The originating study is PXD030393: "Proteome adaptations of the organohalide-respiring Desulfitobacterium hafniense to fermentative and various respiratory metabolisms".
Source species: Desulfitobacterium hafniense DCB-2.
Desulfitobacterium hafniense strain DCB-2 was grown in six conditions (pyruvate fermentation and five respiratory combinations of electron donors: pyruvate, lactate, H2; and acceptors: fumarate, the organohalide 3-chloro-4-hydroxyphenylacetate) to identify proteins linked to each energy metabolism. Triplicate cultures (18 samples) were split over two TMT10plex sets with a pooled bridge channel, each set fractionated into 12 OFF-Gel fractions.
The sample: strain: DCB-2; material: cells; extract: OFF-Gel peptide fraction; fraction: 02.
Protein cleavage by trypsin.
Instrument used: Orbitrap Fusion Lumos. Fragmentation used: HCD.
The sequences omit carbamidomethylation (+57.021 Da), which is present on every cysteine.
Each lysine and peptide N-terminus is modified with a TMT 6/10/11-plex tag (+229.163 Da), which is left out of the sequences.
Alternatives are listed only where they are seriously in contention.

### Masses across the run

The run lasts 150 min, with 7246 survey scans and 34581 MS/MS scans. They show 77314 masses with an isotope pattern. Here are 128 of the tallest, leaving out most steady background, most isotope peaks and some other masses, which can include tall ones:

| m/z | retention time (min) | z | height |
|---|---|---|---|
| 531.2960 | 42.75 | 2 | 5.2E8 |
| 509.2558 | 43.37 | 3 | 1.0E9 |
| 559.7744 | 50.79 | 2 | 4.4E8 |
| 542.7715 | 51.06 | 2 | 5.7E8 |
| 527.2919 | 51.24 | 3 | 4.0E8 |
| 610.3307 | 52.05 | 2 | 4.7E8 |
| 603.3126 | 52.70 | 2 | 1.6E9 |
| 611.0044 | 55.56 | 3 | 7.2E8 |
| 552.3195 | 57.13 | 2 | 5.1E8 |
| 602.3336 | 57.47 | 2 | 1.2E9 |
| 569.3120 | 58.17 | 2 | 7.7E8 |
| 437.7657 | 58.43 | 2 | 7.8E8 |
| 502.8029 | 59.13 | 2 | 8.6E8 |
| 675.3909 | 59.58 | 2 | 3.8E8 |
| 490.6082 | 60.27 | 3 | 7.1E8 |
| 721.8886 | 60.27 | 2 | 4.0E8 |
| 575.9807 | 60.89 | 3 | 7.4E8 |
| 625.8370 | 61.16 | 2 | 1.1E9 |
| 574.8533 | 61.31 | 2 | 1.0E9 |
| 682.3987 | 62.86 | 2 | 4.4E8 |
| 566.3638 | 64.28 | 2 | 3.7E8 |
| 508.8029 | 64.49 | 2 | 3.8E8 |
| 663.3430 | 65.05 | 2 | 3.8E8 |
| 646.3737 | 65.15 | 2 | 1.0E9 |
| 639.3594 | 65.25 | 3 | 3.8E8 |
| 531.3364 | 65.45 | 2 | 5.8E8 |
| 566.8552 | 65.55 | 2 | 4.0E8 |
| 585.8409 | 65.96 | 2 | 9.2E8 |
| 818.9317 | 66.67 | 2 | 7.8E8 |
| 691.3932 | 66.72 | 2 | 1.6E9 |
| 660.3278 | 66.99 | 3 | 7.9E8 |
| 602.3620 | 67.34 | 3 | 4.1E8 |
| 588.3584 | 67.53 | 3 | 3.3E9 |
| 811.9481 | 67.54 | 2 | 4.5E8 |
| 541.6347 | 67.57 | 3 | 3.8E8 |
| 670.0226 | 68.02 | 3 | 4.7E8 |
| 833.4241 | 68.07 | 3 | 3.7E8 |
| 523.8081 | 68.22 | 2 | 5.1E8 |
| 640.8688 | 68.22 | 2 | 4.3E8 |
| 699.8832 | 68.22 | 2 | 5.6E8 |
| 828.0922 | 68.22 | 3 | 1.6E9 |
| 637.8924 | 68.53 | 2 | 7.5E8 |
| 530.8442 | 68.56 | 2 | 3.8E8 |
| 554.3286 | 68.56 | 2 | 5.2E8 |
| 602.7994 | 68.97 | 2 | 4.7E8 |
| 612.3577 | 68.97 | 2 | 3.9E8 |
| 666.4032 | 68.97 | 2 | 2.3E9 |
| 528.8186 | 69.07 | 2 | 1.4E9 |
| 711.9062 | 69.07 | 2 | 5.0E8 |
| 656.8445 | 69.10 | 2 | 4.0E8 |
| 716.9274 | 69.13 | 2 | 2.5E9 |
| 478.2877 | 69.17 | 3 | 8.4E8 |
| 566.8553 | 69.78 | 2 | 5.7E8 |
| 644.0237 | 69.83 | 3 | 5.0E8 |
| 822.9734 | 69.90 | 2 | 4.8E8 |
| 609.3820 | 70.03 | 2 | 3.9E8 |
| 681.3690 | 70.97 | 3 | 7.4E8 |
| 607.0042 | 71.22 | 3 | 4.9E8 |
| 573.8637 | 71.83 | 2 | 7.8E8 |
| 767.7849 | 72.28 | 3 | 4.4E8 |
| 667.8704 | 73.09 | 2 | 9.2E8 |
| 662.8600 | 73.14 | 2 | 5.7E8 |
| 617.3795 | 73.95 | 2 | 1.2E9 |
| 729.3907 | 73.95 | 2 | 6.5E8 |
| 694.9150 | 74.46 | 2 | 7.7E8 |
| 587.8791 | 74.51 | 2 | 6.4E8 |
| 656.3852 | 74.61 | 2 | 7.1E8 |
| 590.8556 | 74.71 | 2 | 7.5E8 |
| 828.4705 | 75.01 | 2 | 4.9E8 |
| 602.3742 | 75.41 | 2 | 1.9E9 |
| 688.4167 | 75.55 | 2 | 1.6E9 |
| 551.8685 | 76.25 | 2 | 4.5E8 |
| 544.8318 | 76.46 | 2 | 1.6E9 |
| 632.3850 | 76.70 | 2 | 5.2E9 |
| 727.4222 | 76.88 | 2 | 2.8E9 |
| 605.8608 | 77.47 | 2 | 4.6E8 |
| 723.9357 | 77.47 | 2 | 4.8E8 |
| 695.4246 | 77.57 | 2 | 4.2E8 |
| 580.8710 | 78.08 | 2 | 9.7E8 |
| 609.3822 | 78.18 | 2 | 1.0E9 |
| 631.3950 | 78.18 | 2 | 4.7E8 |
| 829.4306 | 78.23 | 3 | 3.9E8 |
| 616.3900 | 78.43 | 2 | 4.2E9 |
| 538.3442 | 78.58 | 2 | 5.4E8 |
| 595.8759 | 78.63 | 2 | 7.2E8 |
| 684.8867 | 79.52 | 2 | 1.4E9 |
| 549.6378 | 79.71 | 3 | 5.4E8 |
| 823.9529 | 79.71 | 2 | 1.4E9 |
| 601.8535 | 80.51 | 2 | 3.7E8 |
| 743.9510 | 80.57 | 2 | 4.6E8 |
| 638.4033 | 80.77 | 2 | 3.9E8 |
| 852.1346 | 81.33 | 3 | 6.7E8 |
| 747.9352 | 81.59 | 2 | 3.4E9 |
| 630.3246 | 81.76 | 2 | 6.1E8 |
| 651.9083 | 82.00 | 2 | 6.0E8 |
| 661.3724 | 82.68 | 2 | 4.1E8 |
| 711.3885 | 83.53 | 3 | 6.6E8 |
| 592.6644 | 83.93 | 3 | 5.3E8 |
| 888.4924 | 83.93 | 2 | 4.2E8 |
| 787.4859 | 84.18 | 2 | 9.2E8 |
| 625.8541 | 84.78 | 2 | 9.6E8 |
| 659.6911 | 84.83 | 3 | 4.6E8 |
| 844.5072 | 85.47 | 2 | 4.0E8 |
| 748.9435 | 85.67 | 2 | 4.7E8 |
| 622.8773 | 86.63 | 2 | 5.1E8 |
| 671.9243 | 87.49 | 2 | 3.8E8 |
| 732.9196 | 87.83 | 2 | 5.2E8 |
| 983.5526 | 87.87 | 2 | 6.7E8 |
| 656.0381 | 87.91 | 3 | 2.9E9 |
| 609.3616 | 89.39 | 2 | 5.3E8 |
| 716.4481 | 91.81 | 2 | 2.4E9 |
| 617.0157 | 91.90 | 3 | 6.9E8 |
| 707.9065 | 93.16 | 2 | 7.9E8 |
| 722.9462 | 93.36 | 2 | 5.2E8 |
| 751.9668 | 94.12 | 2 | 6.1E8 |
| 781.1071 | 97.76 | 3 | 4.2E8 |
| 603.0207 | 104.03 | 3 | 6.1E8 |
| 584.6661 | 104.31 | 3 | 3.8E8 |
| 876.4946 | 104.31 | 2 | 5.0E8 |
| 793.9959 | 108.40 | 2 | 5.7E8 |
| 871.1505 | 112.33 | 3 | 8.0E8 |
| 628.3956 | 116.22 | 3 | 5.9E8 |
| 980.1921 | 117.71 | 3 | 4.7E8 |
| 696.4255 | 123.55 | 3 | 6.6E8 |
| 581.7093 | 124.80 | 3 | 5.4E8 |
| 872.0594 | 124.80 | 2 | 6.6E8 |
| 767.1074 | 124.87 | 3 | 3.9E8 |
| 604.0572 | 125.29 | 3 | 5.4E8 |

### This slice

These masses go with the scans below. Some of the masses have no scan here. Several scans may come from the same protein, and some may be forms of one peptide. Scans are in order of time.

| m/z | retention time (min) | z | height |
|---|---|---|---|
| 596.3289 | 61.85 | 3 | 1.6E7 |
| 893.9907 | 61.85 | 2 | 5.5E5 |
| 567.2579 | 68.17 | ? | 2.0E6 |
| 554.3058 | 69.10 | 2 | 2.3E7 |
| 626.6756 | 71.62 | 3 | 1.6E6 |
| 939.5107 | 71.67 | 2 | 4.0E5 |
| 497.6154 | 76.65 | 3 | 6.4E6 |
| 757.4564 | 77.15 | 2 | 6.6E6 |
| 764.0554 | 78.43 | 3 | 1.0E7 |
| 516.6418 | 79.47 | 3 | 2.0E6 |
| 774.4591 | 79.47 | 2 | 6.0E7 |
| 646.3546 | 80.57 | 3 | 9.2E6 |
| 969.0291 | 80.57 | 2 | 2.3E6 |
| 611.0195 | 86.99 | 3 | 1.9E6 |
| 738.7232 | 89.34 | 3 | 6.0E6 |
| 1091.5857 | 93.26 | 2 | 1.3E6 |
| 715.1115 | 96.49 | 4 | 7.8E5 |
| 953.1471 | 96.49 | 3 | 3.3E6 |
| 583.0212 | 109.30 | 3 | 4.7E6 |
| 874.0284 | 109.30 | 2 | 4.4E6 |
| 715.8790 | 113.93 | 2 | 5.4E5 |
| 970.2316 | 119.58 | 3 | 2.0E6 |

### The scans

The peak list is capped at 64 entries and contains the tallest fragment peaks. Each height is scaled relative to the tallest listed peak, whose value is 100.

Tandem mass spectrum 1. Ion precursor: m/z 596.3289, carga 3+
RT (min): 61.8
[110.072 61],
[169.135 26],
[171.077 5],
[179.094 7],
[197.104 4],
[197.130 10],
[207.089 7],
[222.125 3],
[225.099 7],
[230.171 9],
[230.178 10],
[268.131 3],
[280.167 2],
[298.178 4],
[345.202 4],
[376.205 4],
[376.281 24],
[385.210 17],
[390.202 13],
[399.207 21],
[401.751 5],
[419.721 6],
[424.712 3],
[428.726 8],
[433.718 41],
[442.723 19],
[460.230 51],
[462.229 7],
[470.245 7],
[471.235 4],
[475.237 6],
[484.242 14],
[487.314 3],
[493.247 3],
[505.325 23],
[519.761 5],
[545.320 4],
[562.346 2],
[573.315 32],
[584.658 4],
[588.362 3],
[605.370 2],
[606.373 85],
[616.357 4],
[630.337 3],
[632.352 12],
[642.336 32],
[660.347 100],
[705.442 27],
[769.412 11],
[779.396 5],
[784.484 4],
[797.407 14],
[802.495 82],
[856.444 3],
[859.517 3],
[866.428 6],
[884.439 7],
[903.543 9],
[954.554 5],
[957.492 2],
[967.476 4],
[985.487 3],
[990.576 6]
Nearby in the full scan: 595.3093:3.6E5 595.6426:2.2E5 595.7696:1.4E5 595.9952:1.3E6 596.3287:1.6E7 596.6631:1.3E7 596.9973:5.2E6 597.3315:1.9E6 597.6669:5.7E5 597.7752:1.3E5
Matches:
1. DDISHSTPVTEK - 99%
Ion assignments: 110.072 imm(H), 169.135 int. PV-CO, 197.104 int. SH-CO, 197.130 int. PV, 207.089 int. SH-H2O, 225.099 int. SH, 230.171 whole tag, 280.167 int. TPV-H2O, 298.178 int. TPV, 345.202 b1, 376.281 y1, 385.210 int. STPV, 390.202 b5-H2O++, 399.207 b5++, 401.751 y5++, 433.718 b6-H2O++, 442.723 b6++, 460.230 b2, 484.242 b7-H2O++, 487.314 y2-H2O, 493.247 b7++, 505.325 y2, 545.320 a3, 573.315 b3, 588.362 y3-H2O, 606.373 y3, 632.352 a4, 642.336 b4-H2O, 660.347 b4, 705.442 y4, 769.412 a5, 779.396 b5-H2O, 784.484 y5-H2O, 797.407 b5, 802.495 y5, 856.444 a6, 866.428 b6-H2O, 884.439 b6, 903.543 y6, 957.492 a7, 967.476 b7-H2O, 985.487 b7, 990.576 y7

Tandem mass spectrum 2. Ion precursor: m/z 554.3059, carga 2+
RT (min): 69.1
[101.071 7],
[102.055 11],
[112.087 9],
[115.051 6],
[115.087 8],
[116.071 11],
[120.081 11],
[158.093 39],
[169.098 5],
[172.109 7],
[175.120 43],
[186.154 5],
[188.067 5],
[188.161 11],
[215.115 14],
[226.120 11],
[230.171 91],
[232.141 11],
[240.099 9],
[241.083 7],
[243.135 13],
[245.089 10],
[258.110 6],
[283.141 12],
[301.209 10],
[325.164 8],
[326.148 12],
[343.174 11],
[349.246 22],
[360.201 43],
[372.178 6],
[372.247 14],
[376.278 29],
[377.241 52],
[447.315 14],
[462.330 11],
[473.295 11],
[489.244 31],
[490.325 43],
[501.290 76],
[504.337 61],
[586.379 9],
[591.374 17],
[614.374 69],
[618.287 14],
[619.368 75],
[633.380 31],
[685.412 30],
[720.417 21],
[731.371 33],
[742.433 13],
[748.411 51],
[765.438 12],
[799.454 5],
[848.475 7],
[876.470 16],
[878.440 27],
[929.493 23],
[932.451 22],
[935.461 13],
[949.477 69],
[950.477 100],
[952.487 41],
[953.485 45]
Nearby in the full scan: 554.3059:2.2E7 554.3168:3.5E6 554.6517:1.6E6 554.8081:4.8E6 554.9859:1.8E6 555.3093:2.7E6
Matches:
1. FLEEQGR - 99%
Ion assignments: 101.071 imm(Q), 102.055 imm(E), 112.087 imm(R-NH3), 120.081 imm(F), 158.093 y1-NH3, 175.120 y1, 215.115 y2-NH3, 230.171 whole tag, 232.141 y2, 343.174 y3-NH3, 349.246 a1, 360.201 y3, 372.178 int. LEE, 377.241 b1, 462.330 a2, 489.244 y4, 490.325 b2, 591.374 a3, 618.287 y5, 619.368 b3, 720.417 a4, 731.371 y6, 748.411 b4, 848.475 a5, 876.470 b5

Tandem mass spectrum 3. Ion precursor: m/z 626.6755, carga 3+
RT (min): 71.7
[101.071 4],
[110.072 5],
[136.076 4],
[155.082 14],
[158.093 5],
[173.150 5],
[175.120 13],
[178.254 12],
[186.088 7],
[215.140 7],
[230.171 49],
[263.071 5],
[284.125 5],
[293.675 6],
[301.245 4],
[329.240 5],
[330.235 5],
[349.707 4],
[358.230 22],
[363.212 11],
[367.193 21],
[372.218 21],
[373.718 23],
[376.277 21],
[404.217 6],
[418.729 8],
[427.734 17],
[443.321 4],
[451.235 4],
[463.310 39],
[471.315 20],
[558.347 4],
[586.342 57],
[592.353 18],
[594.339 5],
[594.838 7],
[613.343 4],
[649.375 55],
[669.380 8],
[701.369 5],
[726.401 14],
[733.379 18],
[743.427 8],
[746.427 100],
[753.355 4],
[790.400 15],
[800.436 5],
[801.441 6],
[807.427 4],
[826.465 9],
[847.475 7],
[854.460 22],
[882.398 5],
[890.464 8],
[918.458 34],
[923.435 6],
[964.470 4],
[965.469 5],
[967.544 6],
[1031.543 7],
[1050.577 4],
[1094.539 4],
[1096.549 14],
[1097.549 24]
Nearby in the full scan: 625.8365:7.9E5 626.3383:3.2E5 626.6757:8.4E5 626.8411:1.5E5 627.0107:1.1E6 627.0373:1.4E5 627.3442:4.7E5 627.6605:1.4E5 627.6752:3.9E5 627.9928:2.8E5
Matches:
1. QLDM(+15.99)GQLTPGESK - 99%
Ion assignments: 101.071 imm(Q), 155.082 int. PG, 158.093 int. GQ-CO, 186.088 int. GQ, 215.140 int. LT, 230.171 whole tag, 263.071 int. DM(+15.99), 284.125 int. PGE, 330.235 a1, 358.230 b1, 373.718 y5++, 376.277 y1, 443.321 a2, 463.310 y2, 471.315 b2, 558.347 a3, 586.342 b3, 592.353 y3, 649.375 y4, 669.380 b4-CH4SO, 726.401 b5-CH4SO, 733.379 b4, 746.427 y5, 790.400 b5, 847.475 y6, 854.460 b6-CH4SO, 890.464 a6, 918.458 b6, 967.544 b7-CH4SO, 1031.543 b7

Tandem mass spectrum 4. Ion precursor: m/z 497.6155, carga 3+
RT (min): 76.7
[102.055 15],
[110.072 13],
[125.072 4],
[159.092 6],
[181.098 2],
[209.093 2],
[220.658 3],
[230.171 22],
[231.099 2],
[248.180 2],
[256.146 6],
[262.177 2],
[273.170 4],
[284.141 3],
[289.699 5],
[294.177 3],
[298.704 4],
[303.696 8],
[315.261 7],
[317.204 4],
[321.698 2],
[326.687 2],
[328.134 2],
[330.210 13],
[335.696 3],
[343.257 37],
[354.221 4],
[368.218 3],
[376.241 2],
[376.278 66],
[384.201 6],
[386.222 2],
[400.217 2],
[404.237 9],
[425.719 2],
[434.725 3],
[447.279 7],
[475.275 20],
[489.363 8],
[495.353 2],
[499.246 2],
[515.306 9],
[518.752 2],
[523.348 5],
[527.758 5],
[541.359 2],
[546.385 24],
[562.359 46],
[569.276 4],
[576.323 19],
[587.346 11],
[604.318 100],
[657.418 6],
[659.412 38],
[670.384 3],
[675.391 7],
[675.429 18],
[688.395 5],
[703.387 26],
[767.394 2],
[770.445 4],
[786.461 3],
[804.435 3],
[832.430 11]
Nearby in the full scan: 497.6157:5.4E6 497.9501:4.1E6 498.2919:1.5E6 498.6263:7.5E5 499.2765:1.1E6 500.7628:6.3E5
Matches:
1. SSAEVEPWK - 99%
Ion assignments: 102.055 imm(E), 159.092 imm(W), 230.171 whole tag, 256.146 int. PW-CO, 273.170 y2-NH3++, 284.141 int. PW, 317.204 b1, 321.698 y3-NH3++, 330.210 y3++, 376.241 a2, 376.278 y1, 386.222 b2-H2O, 404.237 b2, 447.279 a3, 475.275 b3, 562.359 y2, 576.323 a4, 604.318 b4, 659.412 y3, 675.391 a5, 703.387 b5, 770.445 y4-H2O, 804.435 a6, 832.430 b6

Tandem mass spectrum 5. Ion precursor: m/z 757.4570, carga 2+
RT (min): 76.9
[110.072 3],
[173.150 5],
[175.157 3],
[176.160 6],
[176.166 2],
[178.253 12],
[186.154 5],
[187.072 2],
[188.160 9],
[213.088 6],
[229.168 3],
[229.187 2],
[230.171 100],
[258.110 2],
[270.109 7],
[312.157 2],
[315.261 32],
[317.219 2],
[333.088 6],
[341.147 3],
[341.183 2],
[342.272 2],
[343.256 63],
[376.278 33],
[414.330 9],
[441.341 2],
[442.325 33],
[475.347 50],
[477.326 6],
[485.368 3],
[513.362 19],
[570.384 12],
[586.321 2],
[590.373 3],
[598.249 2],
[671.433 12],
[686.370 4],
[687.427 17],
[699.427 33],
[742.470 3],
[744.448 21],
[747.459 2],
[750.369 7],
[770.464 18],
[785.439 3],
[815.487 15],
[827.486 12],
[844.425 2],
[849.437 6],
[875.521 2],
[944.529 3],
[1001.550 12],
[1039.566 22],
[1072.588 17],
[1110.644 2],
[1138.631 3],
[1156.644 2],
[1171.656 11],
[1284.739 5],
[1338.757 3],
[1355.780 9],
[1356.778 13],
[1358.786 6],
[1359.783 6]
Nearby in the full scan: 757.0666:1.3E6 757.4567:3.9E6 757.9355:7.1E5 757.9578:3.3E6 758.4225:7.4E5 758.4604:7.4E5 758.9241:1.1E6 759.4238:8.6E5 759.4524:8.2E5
Matches:
1. LVAGEAGPDVK - 99%
Ion assignments: 187.072 int. GE, 213.088 int. PD, 230.171 whole tag, 258.110 int. AGE, 270.109 int. GPD, 312.157 int. PDV, 315.261 a1, 341.147 int. AGPD, 343.256 b1, 376.278 y1, 414.330 a2, 442.325 b2, 475.347 y2, 485.368 a3, 513.362 b3, 570.384 b4, 590.373 y3, 671.433 a5, 687.427 y4, 699.427 b5, 742.470 a6, 744.448 y5, 770.464 b6, 815.487 y6, 827.486 b7, 944.529 y7, 1001.550 y8, 1039.566 b9, 1072.588 y9, 1110.644 a10, 1138.631 b10, 1171.656 y10

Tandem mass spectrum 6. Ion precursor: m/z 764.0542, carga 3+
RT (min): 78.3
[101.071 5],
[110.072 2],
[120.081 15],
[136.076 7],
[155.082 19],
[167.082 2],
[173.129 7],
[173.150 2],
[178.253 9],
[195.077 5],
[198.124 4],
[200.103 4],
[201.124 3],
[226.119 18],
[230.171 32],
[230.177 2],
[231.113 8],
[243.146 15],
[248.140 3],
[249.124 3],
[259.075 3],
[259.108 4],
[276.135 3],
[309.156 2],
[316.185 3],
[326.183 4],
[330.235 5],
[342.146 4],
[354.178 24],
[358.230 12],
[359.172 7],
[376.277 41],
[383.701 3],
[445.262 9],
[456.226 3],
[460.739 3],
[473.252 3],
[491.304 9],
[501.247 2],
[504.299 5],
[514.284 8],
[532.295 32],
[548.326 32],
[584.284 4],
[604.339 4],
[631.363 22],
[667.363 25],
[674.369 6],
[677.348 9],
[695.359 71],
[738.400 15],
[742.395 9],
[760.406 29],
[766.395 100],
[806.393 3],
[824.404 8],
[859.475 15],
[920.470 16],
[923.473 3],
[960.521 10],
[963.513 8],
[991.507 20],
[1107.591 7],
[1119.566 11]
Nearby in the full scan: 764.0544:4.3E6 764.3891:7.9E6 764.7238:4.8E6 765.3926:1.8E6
Matches:
1. QSSYAPGAQFTVEM(+15.99)GDK - 99%
Ion assignments: 101.071 imm(Q), 120.081 imm(F), 136.076 imm(Y), 155.082 int. PG, 173.129 int. TV-CO, 200.103 int. AQ, 201.124 int. TV, 226.119 int. APG, 230.171 whole tag, 231.113 int. FT-H2O, 248.140 int. QF-CO, 249.124 int. FT, 276.135 int. QF, 330.235 a1, 354.178 int. PGAQ, 358.230 b1, 376.277 y1, 445.262 b2, 491.304 y2, 501.247 int. PGAQF, 504.299 a3, 514.284 b3-H2O, 532.295 b3, 548.326 y3, 631.363 y4-CH4SO, 667.363 a4, 677.348 b4-H2O, 695.359 b4, 738.400 a5, 760.406 y5-CH4SO, 766.395 b5, 806.393 y5-H2O, 824.404 y5, 859.475 y6-CH4SO, 920.470 b7, 923.473 y6, 960.521 y7-CH4SO, 963.513 a8, 991.507 b8, 1107.591 y8-CH4SO, 1119.566 b9

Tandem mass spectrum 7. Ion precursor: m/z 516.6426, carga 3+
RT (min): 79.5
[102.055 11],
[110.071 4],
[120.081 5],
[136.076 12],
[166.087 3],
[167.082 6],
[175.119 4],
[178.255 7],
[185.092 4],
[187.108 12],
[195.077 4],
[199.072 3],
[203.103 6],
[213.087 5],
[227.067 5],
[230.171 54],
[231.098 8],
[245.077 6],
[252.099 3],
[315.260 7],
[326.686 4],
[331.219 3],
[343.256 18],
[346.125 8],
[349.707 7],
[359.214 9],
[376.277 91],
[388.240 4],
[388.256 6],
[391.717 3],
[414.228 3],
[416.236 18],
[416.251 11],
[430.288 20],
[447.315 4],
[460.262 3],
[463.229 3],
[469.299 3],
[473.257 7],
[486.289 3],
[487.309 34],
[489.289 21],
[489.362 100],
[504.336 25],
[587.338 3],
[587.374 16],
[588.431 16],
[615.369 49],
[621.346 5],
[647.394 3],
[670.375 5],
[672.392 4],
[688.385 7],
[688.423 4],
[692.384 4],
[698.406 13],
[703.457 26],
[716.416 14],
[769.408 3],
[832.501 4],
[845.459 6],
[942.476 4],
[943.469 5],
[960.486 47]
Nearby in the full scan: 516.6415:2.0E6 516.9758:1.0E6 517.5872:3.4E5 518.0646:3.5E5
Matches:
1. LSGQTEDVLK - 99%
Ion assignments: 102.055 imm(E), 203.103 int. TE-CO, 213.087 int. TE-H2O, 227.067 int. ED-H2O, 230.171 whole tag, 231.098 int. TE, 245.077 int. ED, 315.260 a1, 343.256 b1, 346.125 int. TED, 376.277 y1, 430.288 b2, 469.299 b3-H2O, 487.309 b3, 489.362 y2, 587.374 a4, 588.431 y3, 615.369 b4, 688.423 a5, 698.406 b5-H2O, 703.457 y4, 716.416 b5, 832.501 y5, 845.459 b6, 942.476 b7-H2O, 943.469 b7-NH3, 960.486 b7

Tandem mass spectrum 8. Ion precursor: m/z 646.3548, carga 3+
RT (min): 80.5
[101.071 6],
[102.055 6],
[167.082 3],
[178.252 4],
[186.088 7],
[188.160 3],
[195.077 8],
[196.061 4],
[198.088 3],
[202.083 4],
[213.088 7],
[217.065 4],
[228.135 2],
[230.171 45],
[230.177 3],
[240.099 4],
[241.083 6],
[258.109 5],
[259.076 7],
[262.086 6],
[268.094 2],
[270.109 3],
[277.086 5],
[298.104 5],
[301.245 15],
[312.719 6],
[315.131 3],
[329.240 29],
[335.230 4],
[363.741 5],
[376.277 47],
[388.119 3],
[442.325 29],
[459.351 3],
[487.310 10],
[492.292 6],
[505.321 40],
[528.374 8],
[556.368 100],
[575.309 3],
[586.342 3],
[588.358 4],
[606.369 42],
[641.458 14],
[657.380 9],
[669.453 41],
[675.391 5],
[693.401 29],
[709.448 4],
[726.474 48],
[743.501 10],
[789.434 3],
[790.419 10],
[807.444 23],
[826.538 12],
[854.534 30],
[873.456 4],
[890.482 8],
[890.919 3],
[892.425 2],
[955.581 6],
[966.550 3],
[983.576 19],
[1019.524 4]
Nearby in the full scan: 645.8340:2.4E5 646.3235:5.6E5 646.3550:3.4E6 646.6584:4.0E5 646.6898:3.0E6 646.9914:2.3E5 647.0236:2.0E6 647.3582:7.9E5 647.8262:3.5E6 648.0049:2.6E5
Matches:
1. VLNLGQEM(+15.99)NSTEK - 99%
Ion assignments: 101.071 imm(Q), 102.055 imm(E), 186.088 int. GQ, 202.083 int. NS, 228.135 int. LN, 230.171 whole tag, 240.099 int. QE-H2O, 258.109 int. QE, 259.076 int. EM(+15.99)-H2O, 262.086 int. M(+15.99)N, 277.086 int. EM(+15.99), 301.245 a1, 315.131 int. GQE, 329.240 b1, 376.277 y1, 442.325 b2, 487.310 y2-H2O, 505.321 y2, 528.374 a3, 556.368 b3, 588.358 y3-H2O, 606.369 y3, 641.458 a4, 669.453 b4, 675.391 y4-H2O, 693.401 y4, 709.448 b5-NH3, 726.474 b5, 789.434 y5-H2O, 790.419 y5-NH3, 807.444 y5, 826.538 a6, 854.534 b6, 890.482 y6-CH4SO, 955.581 a7, 966.550 b7-NH3, 983.576 b7, 1019.524 y7-CH4SO

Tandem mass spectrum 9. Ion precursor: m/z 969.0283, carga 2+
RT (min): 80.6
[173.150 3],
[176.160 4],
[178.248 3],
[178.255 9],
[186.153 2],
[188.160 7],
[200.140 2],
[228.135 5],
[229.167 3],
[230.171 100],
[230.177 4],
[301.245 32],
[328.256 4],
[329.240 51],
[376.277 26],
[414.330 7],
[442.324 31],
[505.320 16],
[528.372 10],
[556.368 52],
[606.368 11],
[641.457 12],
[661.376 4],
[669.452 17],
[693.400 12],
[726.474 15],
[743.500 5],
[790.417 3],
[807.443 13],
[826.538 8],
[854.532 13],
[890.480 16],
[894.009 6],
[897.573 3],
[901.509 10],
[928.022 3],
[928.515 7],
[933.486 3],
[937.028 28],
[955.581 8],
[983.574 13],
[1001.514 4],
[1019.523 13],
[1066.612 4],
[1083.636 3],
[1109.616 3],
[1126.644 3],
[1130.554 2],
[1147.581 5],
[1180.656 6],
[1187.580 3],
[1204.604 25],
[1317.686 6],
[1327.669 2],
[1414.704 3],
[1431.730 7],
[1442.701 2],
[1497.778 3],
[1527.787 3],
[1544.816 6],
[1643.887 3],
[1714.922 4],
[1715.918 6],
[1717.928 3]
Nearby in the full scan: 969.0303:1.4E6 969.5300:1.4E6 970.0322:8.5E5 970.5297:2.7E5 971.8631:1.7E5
Same neutral mass as scan 8, in a different charge state and at about the same time. Shared peaks include that scan's b5, b6, b7, y1, y2, y3, y4 and y5.
Matches:
1. VLNLGQEM(+15.99)NSTEK - 99%
Ion assignments: 200.140 int. LN-CO, 228.135 int. LN, 230.171 whole tag, 301.245 a1, 329.240 b1, 376.277 y1, 414.330 a2, 442.324 b2, 505.320 y2, 528.372 a3, 556.368 b3, 606.368 y3, 641.457 a4, 669.452 b4, 693.400 y4, 726.474 b5, 790.417 y5-NH3, 807.443 y5, 826.538 a6, 854.532 b6, 890.480 y6-CH4SO, 937.028 parent-CH4SO++, 955.581 a7, 983.574 b7, 1019.523 y7-CH4SO, 1066.612 b8-CH4SO, 1147.581 y8-CH4SO, 1180.656 b9-CH4SO, 1204.604 y9-CH4SO, 1317.686 y10-CH4SO, 1431.730 y11-CH4SO, 1497.778 b12-CH4SO, 1544.816 y12-CH4SO

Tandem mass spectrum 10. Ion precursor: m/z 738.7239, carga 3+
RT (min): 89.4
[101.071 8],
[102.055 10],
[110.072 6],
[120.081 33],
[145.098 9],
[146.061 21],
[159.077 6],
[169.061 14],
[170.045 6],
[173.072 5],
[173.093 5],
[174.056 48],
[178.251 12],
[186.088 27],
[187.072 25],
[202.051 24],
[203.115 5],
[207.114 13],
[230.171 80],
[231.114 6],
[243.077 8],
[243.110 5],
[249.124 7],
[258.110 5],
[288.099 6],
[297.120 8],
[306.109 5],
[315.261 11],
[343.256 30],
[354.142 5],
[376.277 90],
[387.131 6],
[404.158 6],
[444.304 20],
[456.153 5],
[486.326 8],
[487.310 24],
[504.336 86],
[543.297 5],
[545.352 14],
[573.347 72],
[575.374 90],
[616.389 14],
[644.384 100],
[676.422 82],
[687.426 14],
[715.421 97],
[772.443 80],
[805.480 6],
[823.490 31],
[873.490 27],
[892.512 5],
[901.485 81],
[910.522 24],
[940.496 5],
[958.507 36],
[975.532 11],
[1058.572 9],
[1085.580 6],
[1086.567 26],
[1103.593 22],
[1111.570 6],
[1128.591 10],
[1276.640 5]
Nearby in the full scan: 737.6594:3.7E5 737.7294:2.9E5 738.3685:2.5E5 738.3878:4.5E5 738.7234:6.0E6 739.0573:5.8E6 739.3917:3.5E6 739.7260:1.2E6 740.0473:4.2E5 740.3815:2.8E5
Matches:
1. LTEAAGEGQW(+31.99)SFTAQK - 90%
Ion assignments: 101.071 imm(Q), 102.055 imm(E), 120.081 imm(F), 145.098 int. TA-CO, 159.077 int. GE-CO, 169.061 int. GE-H2O, 173.093 int. TA, 186.088 int. GQ, 187.072 int. GE, 230.171 whole tag, 231.114 int. FT-H2O, 249.124 int. FT, 258.110 int. AGE, 288.099 int. W(+31.99)S-H2O, 306.109 int. W(+31.99)S, 315.261 a1, 343.256 b1, 376.277 y1, 404.158 int. GQW(+31.99), 444.304 b2, 486.326 y2-H2O, 487.310 y2-NH3, 504.336 y2, 545.352 a3, 573.347 b3, 575.374 y3, 616.389 a4, 644.384 b4, 676.422 y4, 687.426 a5, 715.421 b5, 772.443 b6, 805.480 y5-H2O, 823.490 y5, 873.490 a7, 892.512 y6-H2O, 901.485 b7, 910.522 y6, 940.496 b8-H2O, 958.507 b8, 1058.572 a9, 1086.567 b9, 1111.570 y7-NH3, 1128.591 y7

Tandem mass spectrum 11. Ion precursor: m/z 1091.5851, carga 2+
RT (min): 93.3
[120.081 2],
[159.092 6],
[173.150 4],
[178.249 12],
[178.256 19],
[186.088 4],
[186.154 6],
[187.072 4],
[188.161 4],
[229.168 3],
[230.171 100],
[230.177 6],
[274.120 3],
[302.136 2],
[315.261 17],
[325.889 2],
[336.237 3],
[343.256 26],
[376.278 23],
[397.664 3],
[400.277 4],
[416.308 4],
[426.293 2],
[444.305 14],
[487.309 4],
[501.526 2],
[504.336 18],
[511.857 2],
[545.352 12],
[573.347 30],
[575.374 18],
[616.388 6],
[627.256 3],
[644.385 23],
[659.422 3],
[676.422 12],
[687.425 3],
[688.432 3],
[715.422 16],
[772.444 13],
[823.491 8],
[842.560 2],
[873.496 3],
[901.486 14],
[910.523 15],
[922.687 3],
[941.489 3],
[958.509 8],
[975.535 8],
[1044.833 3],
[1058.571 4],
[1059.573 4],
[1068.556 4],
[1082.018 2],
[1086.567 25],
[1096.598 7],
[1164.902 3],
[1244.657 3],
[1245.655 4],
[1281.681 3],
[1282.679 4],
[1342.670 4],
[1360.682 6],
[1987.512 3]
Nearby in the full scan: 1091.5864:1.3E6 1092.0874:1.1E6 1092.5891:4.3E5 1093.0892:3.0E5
Compared with scan 10, this peptide measures about 31.99 Da lighter. Recurring here: scan 10's b8, b9, y1, y2, y3, y4, y5 and y6. Shifted by that mass: that scan's y7 to 1096.598.
Matches:
1. LTEAAGEGQWSFTAQK - 99%
Ion assignments: 120.081 imm(F), 159.092 imm(W), 186.088 int. GQ, 187.072 int. GE, 230.171 whole tag, 274.120 int. WS, 302.136 int. TEA, 315.261 a1, 343.256 b1, 376.278 y1, 416.308 a2, 426.293 b2-H2O, 444.305 b2, 487.309 y2-NH3, 504.336 y2, 545.352 a3, 573.347 b3, 575.374 y3, 616.388 a4, 644.385 b4, 676.422 y4, 687.425 a5, 715.422 b5, 772.444 b6, 823.491 y5, 873.496 a7, 901.486 b7, 910.523 y6, 958.509 b8, 1058.571 a9, 1059.573 a9 isotope, 1068.556 b9-H2O, 1086.567 b9, 1096.598 y7, 1281.681 y9, 1282.679 y9 isotope

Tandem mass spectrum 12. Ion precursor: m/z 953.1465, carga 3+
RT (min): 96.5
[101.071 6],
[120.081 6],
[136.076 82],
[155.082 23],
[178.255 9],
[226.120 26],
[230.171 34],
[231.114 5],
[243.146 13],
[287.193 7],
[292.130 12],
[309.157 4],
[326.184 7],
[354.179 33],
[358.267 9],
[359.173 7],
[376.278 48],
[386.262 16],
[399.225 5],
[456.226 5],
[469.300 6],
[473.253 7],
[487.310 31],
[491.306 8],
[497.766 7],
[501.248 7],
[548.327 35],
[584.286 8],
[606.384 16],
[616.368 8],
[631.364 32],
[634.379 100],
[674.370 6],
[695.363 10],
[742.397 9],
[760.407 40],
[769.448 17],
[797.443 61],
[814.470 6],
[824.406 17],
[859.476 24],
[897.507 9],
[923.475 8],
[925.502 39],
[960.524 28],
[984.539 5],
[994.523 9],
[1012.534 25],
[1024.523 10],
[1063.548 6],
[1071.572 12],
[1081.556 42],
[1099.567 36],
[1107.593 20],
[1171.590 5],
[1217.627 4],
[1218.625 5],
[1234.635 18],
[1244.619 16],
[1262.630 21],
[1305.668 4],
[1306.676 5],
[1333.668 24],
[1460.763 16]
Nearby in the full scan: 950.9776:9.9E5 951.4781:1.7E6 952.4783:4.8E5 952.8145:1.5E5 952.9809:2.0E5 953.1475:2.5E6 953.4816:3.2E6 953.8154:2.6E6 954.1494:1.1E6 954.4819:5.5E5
Compared with scan 6, the neutral mass is about 567.28 Da heavier. The peaks in common include that scan's y1, y2, y3, y5 and y6. Moved by the same mass: that scan's b1 to 925.502 (b6 here), b2 to 1012.534 (b7 here), b3 to 1099.567 (b8 here), b4 to 1262.630 (b9 here), b5 to 1333.668 (b10 here).
Matches:
1. GVTFYQSSYAPGAQFTVEM(+15.99)GDK - 99%
Ion assignments: 101.071 imm(Q), 120.081 imm(F), 136.076 imm(Y), 155.082 int. PG, 226.120 int. APG, 230.171 whole tag, 287.193 b1, 292.130 int. YQ, 354.179 int. PGAQ, 358.267 a2, 376.278 y1, 386.262 b2, 469.300 b3-H2O, 487.310 b3, 491.306 y2, 501.248 int. PGAQF, 548.327 y3, 606.384 a4, 616.368 b4-H2O, 631.364 y4-CH4SO, 634.379 b4, 695.363 y4, 760.407 y5-CH4SO, 769.448 a5, 797.443 b5, 824.406 y5, 859.476 y6-CH4SO, 897.507 a6, 923.475 y6, 925.502 b6, 960.524 y7-CH4SO, 984.539 a7, 994.523 b7-H2O, 1012.534 b7, 1024.523 y7, 1071.572 a8, 1081.556 b8-H2O, 1099.567 b8, 1107.593 y8-CH4SO, 1171.590 y8, 1234.635 a9, 1244.619 b9-H2O, 1262.630 b9, 1305.668 a10, 1306.676 a10 isotope, 1333.668 b10, 1460.763 y12-CH4SO

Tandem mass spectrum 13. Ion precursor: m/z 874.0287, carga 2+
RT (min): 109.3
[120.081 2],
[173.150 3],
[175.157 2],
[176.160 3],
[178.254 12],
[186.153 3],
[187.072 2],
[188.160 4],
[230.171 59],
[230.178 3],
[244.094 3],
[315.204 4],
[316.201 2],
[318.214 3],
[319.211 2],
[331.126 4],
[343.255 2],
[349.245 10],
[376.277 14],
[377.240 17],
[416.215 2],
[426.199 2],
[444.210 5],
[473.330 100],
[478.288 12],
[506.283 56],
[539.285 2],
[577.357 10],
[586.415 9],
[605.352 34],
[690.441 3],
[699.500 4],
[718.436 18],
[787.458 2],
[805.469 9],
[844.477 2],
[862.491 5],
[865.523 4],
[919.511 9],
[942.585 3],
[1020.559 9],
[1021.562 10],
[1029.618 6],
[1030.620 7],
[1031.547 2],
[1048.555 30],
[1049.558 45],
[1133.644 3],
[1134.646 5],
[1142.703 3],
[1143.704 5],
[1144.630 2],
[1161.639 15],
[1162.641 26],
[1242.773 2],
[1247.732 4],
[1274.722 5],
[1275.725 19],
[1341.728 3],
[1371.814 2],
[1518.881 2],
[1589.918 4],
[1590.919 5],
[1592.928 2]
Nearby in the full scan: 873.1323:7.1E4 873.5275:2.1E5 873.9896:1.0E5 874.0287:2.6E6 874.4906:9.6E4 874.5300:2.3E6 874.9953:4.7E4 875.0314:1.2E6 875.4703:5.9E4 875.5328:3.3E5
Matches:
1. FEVLSGGELLPK - 99%
Ion assignments: 120.081 imm(F), 187.072 int. GE, 230.171 whole tag, 244.094 int. GGE, 331.126 int. SGGE, 349.245 a1, 376.277 y1, 377.240 b1, 473.330 y2, 478.288 a2, 506.283 b2, 577.357 a3, 586.415 y3, 605.352 b3, 690.441 a4, 699.500 y4, 718.436 b4, 787.458 b5-H2O, 805.469 b5, 844.477 b6-H2O, 862.491 b6, 919.511 b7, 942.585 y7, 1020.559 a8, 1021.562 a8 isotope, 1029.618 y8, 1030.620 y8 isotope, 1048.555 b8, 1133.644 a9, 1142.703 y9, 1161.639 b9, 1274.722 b10

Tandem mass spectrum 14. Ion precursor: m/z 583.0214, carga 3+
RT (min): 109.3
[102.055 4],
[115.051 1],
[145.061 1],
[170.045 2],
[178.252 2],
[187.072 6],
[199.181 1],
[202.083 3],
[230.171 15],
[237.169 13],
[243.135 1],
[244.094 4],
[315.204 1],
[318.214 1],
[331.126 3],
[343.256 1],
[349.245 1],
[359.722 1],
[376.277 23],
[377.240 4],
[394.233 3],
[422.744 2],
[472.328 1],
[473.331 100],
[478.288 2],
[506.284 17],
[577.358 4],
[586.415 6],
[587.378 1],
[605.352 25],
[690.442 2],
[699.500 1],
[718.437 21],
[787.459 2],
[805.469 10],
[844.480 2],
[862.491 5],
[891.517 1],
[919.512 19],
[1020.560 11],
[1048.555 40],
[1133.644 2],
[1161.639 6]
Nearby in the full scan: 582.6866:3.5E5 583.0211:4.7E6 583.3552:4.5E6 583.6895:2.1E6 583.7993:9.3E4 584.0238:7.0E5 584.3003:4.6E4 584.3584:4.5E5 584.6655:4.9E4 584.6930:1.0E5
Same neutral mass as scan 13, in a different charge state and at about the same time. The peaks in common include scan 13's b6, b7, b8, b9, y1, y2, y3 and y4.
Matches:
1. FEVLSGGELLPK - 99%
Ion assignments: 102.055 imm(E), 115.051 int. GG, 145.061 int. SG, 187.072 int. GE, 202.083 int. SGG, 230.171 whole tag, 237.169 y2++, 243.135 int. EL, 244.094 int. GGE, 331.126 int. SGGE, 349.245 a1, 376.277 y1, 377.240 b1, 473.331 y2, 478.288 a2, 506.284 b2, 577.358 a3, 586.415 y3, 605.352 b3, 690.442 a4, 699.500 y4, 718.437 b4, 787.459 b5-H2O, 805.469 b5, 844.480 b6-H2O, 862.491 b6, 891.517 a7, 919.512 b7, 1020.560 a8, 1048.555 b8, 1133.644 a9, 1161.639 b9

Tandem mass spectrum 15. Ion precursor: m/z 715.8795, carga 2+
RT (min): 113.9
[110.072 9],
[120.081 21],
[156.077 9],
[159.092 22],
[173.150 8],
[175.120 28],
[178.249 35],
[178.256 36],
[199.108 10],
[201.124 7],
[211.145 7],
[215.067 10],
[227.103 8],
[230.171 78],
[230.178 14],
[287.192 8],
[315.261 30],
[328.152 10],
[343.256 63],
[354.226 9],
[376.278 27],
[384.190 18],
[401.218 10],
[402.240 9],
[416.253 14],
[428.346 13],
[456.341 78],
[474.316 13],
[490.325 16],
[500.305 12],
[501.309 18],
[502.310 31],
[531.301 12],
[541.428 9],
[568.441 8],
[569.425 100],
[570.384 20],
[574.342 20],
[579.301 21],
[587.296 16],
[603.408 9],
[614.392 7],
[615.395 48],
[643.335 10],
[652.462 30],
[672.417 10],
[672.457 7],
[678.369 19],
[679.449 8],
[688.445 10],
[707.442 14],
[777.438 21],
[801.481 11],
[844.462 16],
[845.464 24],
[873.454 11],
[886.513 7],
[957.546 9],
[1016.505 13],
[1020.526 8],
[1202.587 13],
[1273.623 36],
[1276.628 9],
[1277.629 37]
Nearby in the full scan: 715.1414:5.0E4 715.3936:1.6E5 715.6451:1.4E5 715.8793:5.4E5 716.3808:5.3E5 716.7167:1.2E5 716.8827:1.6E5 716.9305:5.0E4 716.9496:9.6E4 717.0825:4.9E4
Matches:
1. WWLEWPER - 90%
Ion assignments: 159.092 imm(W), 175.120 y1, 230.171 whole tag, 384.190 y3-NH3, 401.218 y3, 416.253 b1, 574.342 a2, 587.296 y4, 844.462 b4

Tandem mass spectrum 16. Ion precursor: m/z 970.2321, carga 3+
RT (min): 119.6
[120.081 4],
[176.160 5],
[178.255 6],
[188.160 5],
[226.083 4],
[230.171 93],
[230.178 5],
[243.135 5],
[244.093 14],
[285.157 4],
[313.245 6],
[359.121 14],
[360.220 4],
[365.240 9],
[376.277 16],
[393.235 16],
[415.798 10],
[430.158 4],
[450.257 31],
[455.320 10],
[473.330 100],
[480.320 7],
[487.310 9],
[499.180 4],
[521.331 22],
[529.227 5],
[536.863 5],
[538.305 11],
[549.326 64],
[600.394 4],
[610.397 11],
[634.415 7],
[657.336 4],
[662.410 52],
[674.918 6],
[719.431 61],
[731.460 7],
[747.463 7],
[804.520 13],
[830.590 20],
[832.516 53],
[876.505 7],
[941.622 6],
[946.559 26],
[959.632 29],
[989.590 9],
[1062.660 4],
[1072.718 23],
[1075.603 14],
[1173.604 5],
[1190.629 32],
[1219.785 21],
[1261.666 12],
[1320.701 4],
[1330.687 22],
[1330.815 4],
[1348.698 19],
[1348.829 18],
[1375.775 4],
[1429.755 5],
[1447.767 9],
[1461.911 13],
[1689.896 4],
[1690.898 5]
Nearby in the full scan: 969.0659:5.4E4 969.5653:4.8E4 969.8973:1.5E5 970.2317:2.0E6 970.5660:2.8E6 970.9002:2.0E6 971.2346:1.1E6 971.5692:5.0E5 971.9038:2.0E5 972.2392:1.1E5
Matches:
1. YGVLGLNEDASVLEFIEKPK - 99%
Ion assignments: 120.081 imm(F), 226.083 int. NE-H2O, 230.171 whole tag, 243.135 int. LE, 244.093 int. NE, 285.157 int. GLN, 359.121 int. NED, 365.240 a1, 376.277 y1, 393.235 b1, 415.798 y3++, 430.158 int. NEDA, 450.257 b2, 455.320 y2-H2O, 473.330 y2, 480.320 y4++, 487.310 int. EK, 521.331 a3, 536.863 y5++, 549.326 b3, 600.394 int. IEK, 610.397 y6++, 634.415 a4, 662.410 b4, 674.918 y7++, 719.431 b5, 731.460 y8++, 747.463 int. FIEK, 804.520 a6, 830.590 y3, 832.516 b6, 941.622 y4-H2O, 946.559 b7, 959.632 y4, 1072.718 y5, 1075.603 b8, 1173.604 b9-NH3, 1190.629 b9, 1219.785 y6, 1261.666 b10, 1320.701 a11, 1330.687 b11-H2O, 1330.815 y7-H2O, 1348.698 b11, 1348.829 y7, 1429.755 b12-H2O, 1447.767 b12, 1461.911 y8, 1689.896 b14, 1690.898 b14 isotope

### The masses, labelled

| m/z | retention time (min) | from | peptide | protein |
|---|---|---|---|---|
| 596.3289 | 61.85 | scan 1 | DDISHSTPVTEK | Reductive dehalogenase (B8FVZ1) |
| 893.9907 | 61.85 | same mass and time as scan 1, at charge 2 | DDISHSTPVTEK | Reductive dehalogenase (B8FVZ1) |
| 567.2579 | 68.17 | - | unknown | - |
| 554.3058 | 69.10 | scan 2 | FLEEQGR | Major facilitator superfamily MFS_1 (B8FP09) |
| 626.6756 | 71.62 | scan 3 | QLDM(+15.99)GQLTPGESK | ResB family protein (B8G2M6) |
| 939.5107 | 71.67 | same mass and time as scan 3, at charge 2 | QLDM(+15.99)GQLTPGESK | ResB family protein (B8G2M6) |
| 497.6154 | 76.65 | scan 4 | SSAEVEPWK | Glucose-1-phosphate cytidylyltransferase (B8FTV2) |
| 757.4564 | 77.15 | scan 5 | LVAGEAGPDVK | Major facilitator superfamily MFS_1 (B8FP09) |
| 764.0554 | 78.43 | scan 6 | QSSYAPGAQFTVEM(+15.99)GDK | ResB family protein (B8G2M6) |
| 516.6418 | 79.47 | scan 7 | LSGQTEDVLK | ResB family protein (B8G2M6) |
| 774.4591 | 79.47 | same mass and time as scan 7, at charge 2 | LSGQTEDVLK | ResB family protein (B8G2M6) |
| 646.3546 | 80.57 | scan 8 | VLNLGQEM(+15.99)NSTEK | Beta-lactamase domain protein (B8FYI6) |
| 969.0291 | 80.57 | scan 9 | VLNLGQEM(+15.99)NSTEK | Beta-lactamase domain protein (B8FYI6) |
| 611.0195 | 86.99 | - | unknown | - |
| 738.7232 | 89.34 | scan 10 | LTEAAGEGQW(+31.99)SFTAQK | ResB family protein (B8G2M6) |
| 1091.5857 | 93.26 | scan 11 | LTEAAGEGQWSFTAQK | ResB family protein (B8G2M6) |
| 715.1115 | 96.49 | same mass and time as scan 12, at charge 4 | GVTFYQSSYAPGAQFTVEM(+15.99)GDK | ResB family protein (B8G2M6) |
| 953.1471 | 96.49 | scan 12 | GVTFYQSSYAPGAQFTVEM(+15.99)GDK | ResB family protein (B8G2M6) |
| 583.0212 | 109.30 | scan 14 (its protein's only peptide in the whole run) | FEVLSGGELLPK | FHA domain containing protein (B8FS76) (rests on one peptide) |
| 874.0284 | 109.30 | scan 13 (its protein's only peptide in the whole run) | FEVLSGGELLPK | FHA domain containing protein (B8FS76) (rests on one peptide) |
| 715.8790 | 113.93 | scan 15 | WWLEWPER | Reductive dehalogenase (B8FVZ1) |
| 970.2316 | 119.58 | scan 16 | YGVLGLNEDASVLEFIEKPK | Glucose-1-phosphate cytidylyltransferase (B8FTV2) |

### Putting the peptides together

- Scans 1 and 15: 2 peptides of Reductive dehalogenase (Dhaf_0713, B8FVZ1). These scans cover residues 209-220 and 444-451 of its 458 residues.
- Scans 2 and 5: 2 peptides of Major facilitator superfamily MFS_1 (Dhaf_1482, B8FP09). These scans cover residues 198-204 and 214-224 of its 451 residues.
- Scans 3, 6, 7, 10, 11 and 12: 5 peptides of ResB family protein (Dhaf_3358, B8G2M6). These scans cover residues 116-125, 139-154, 260-281 and 327-339 of its 434 residues.
- Scans 4 and 16: 2 peptides of Glucose-1-phosphate cytidylyltransferase (Dhaf_4187, B8FTV2). These scans cover residues 87-95 and 161-180 of its 258 residues.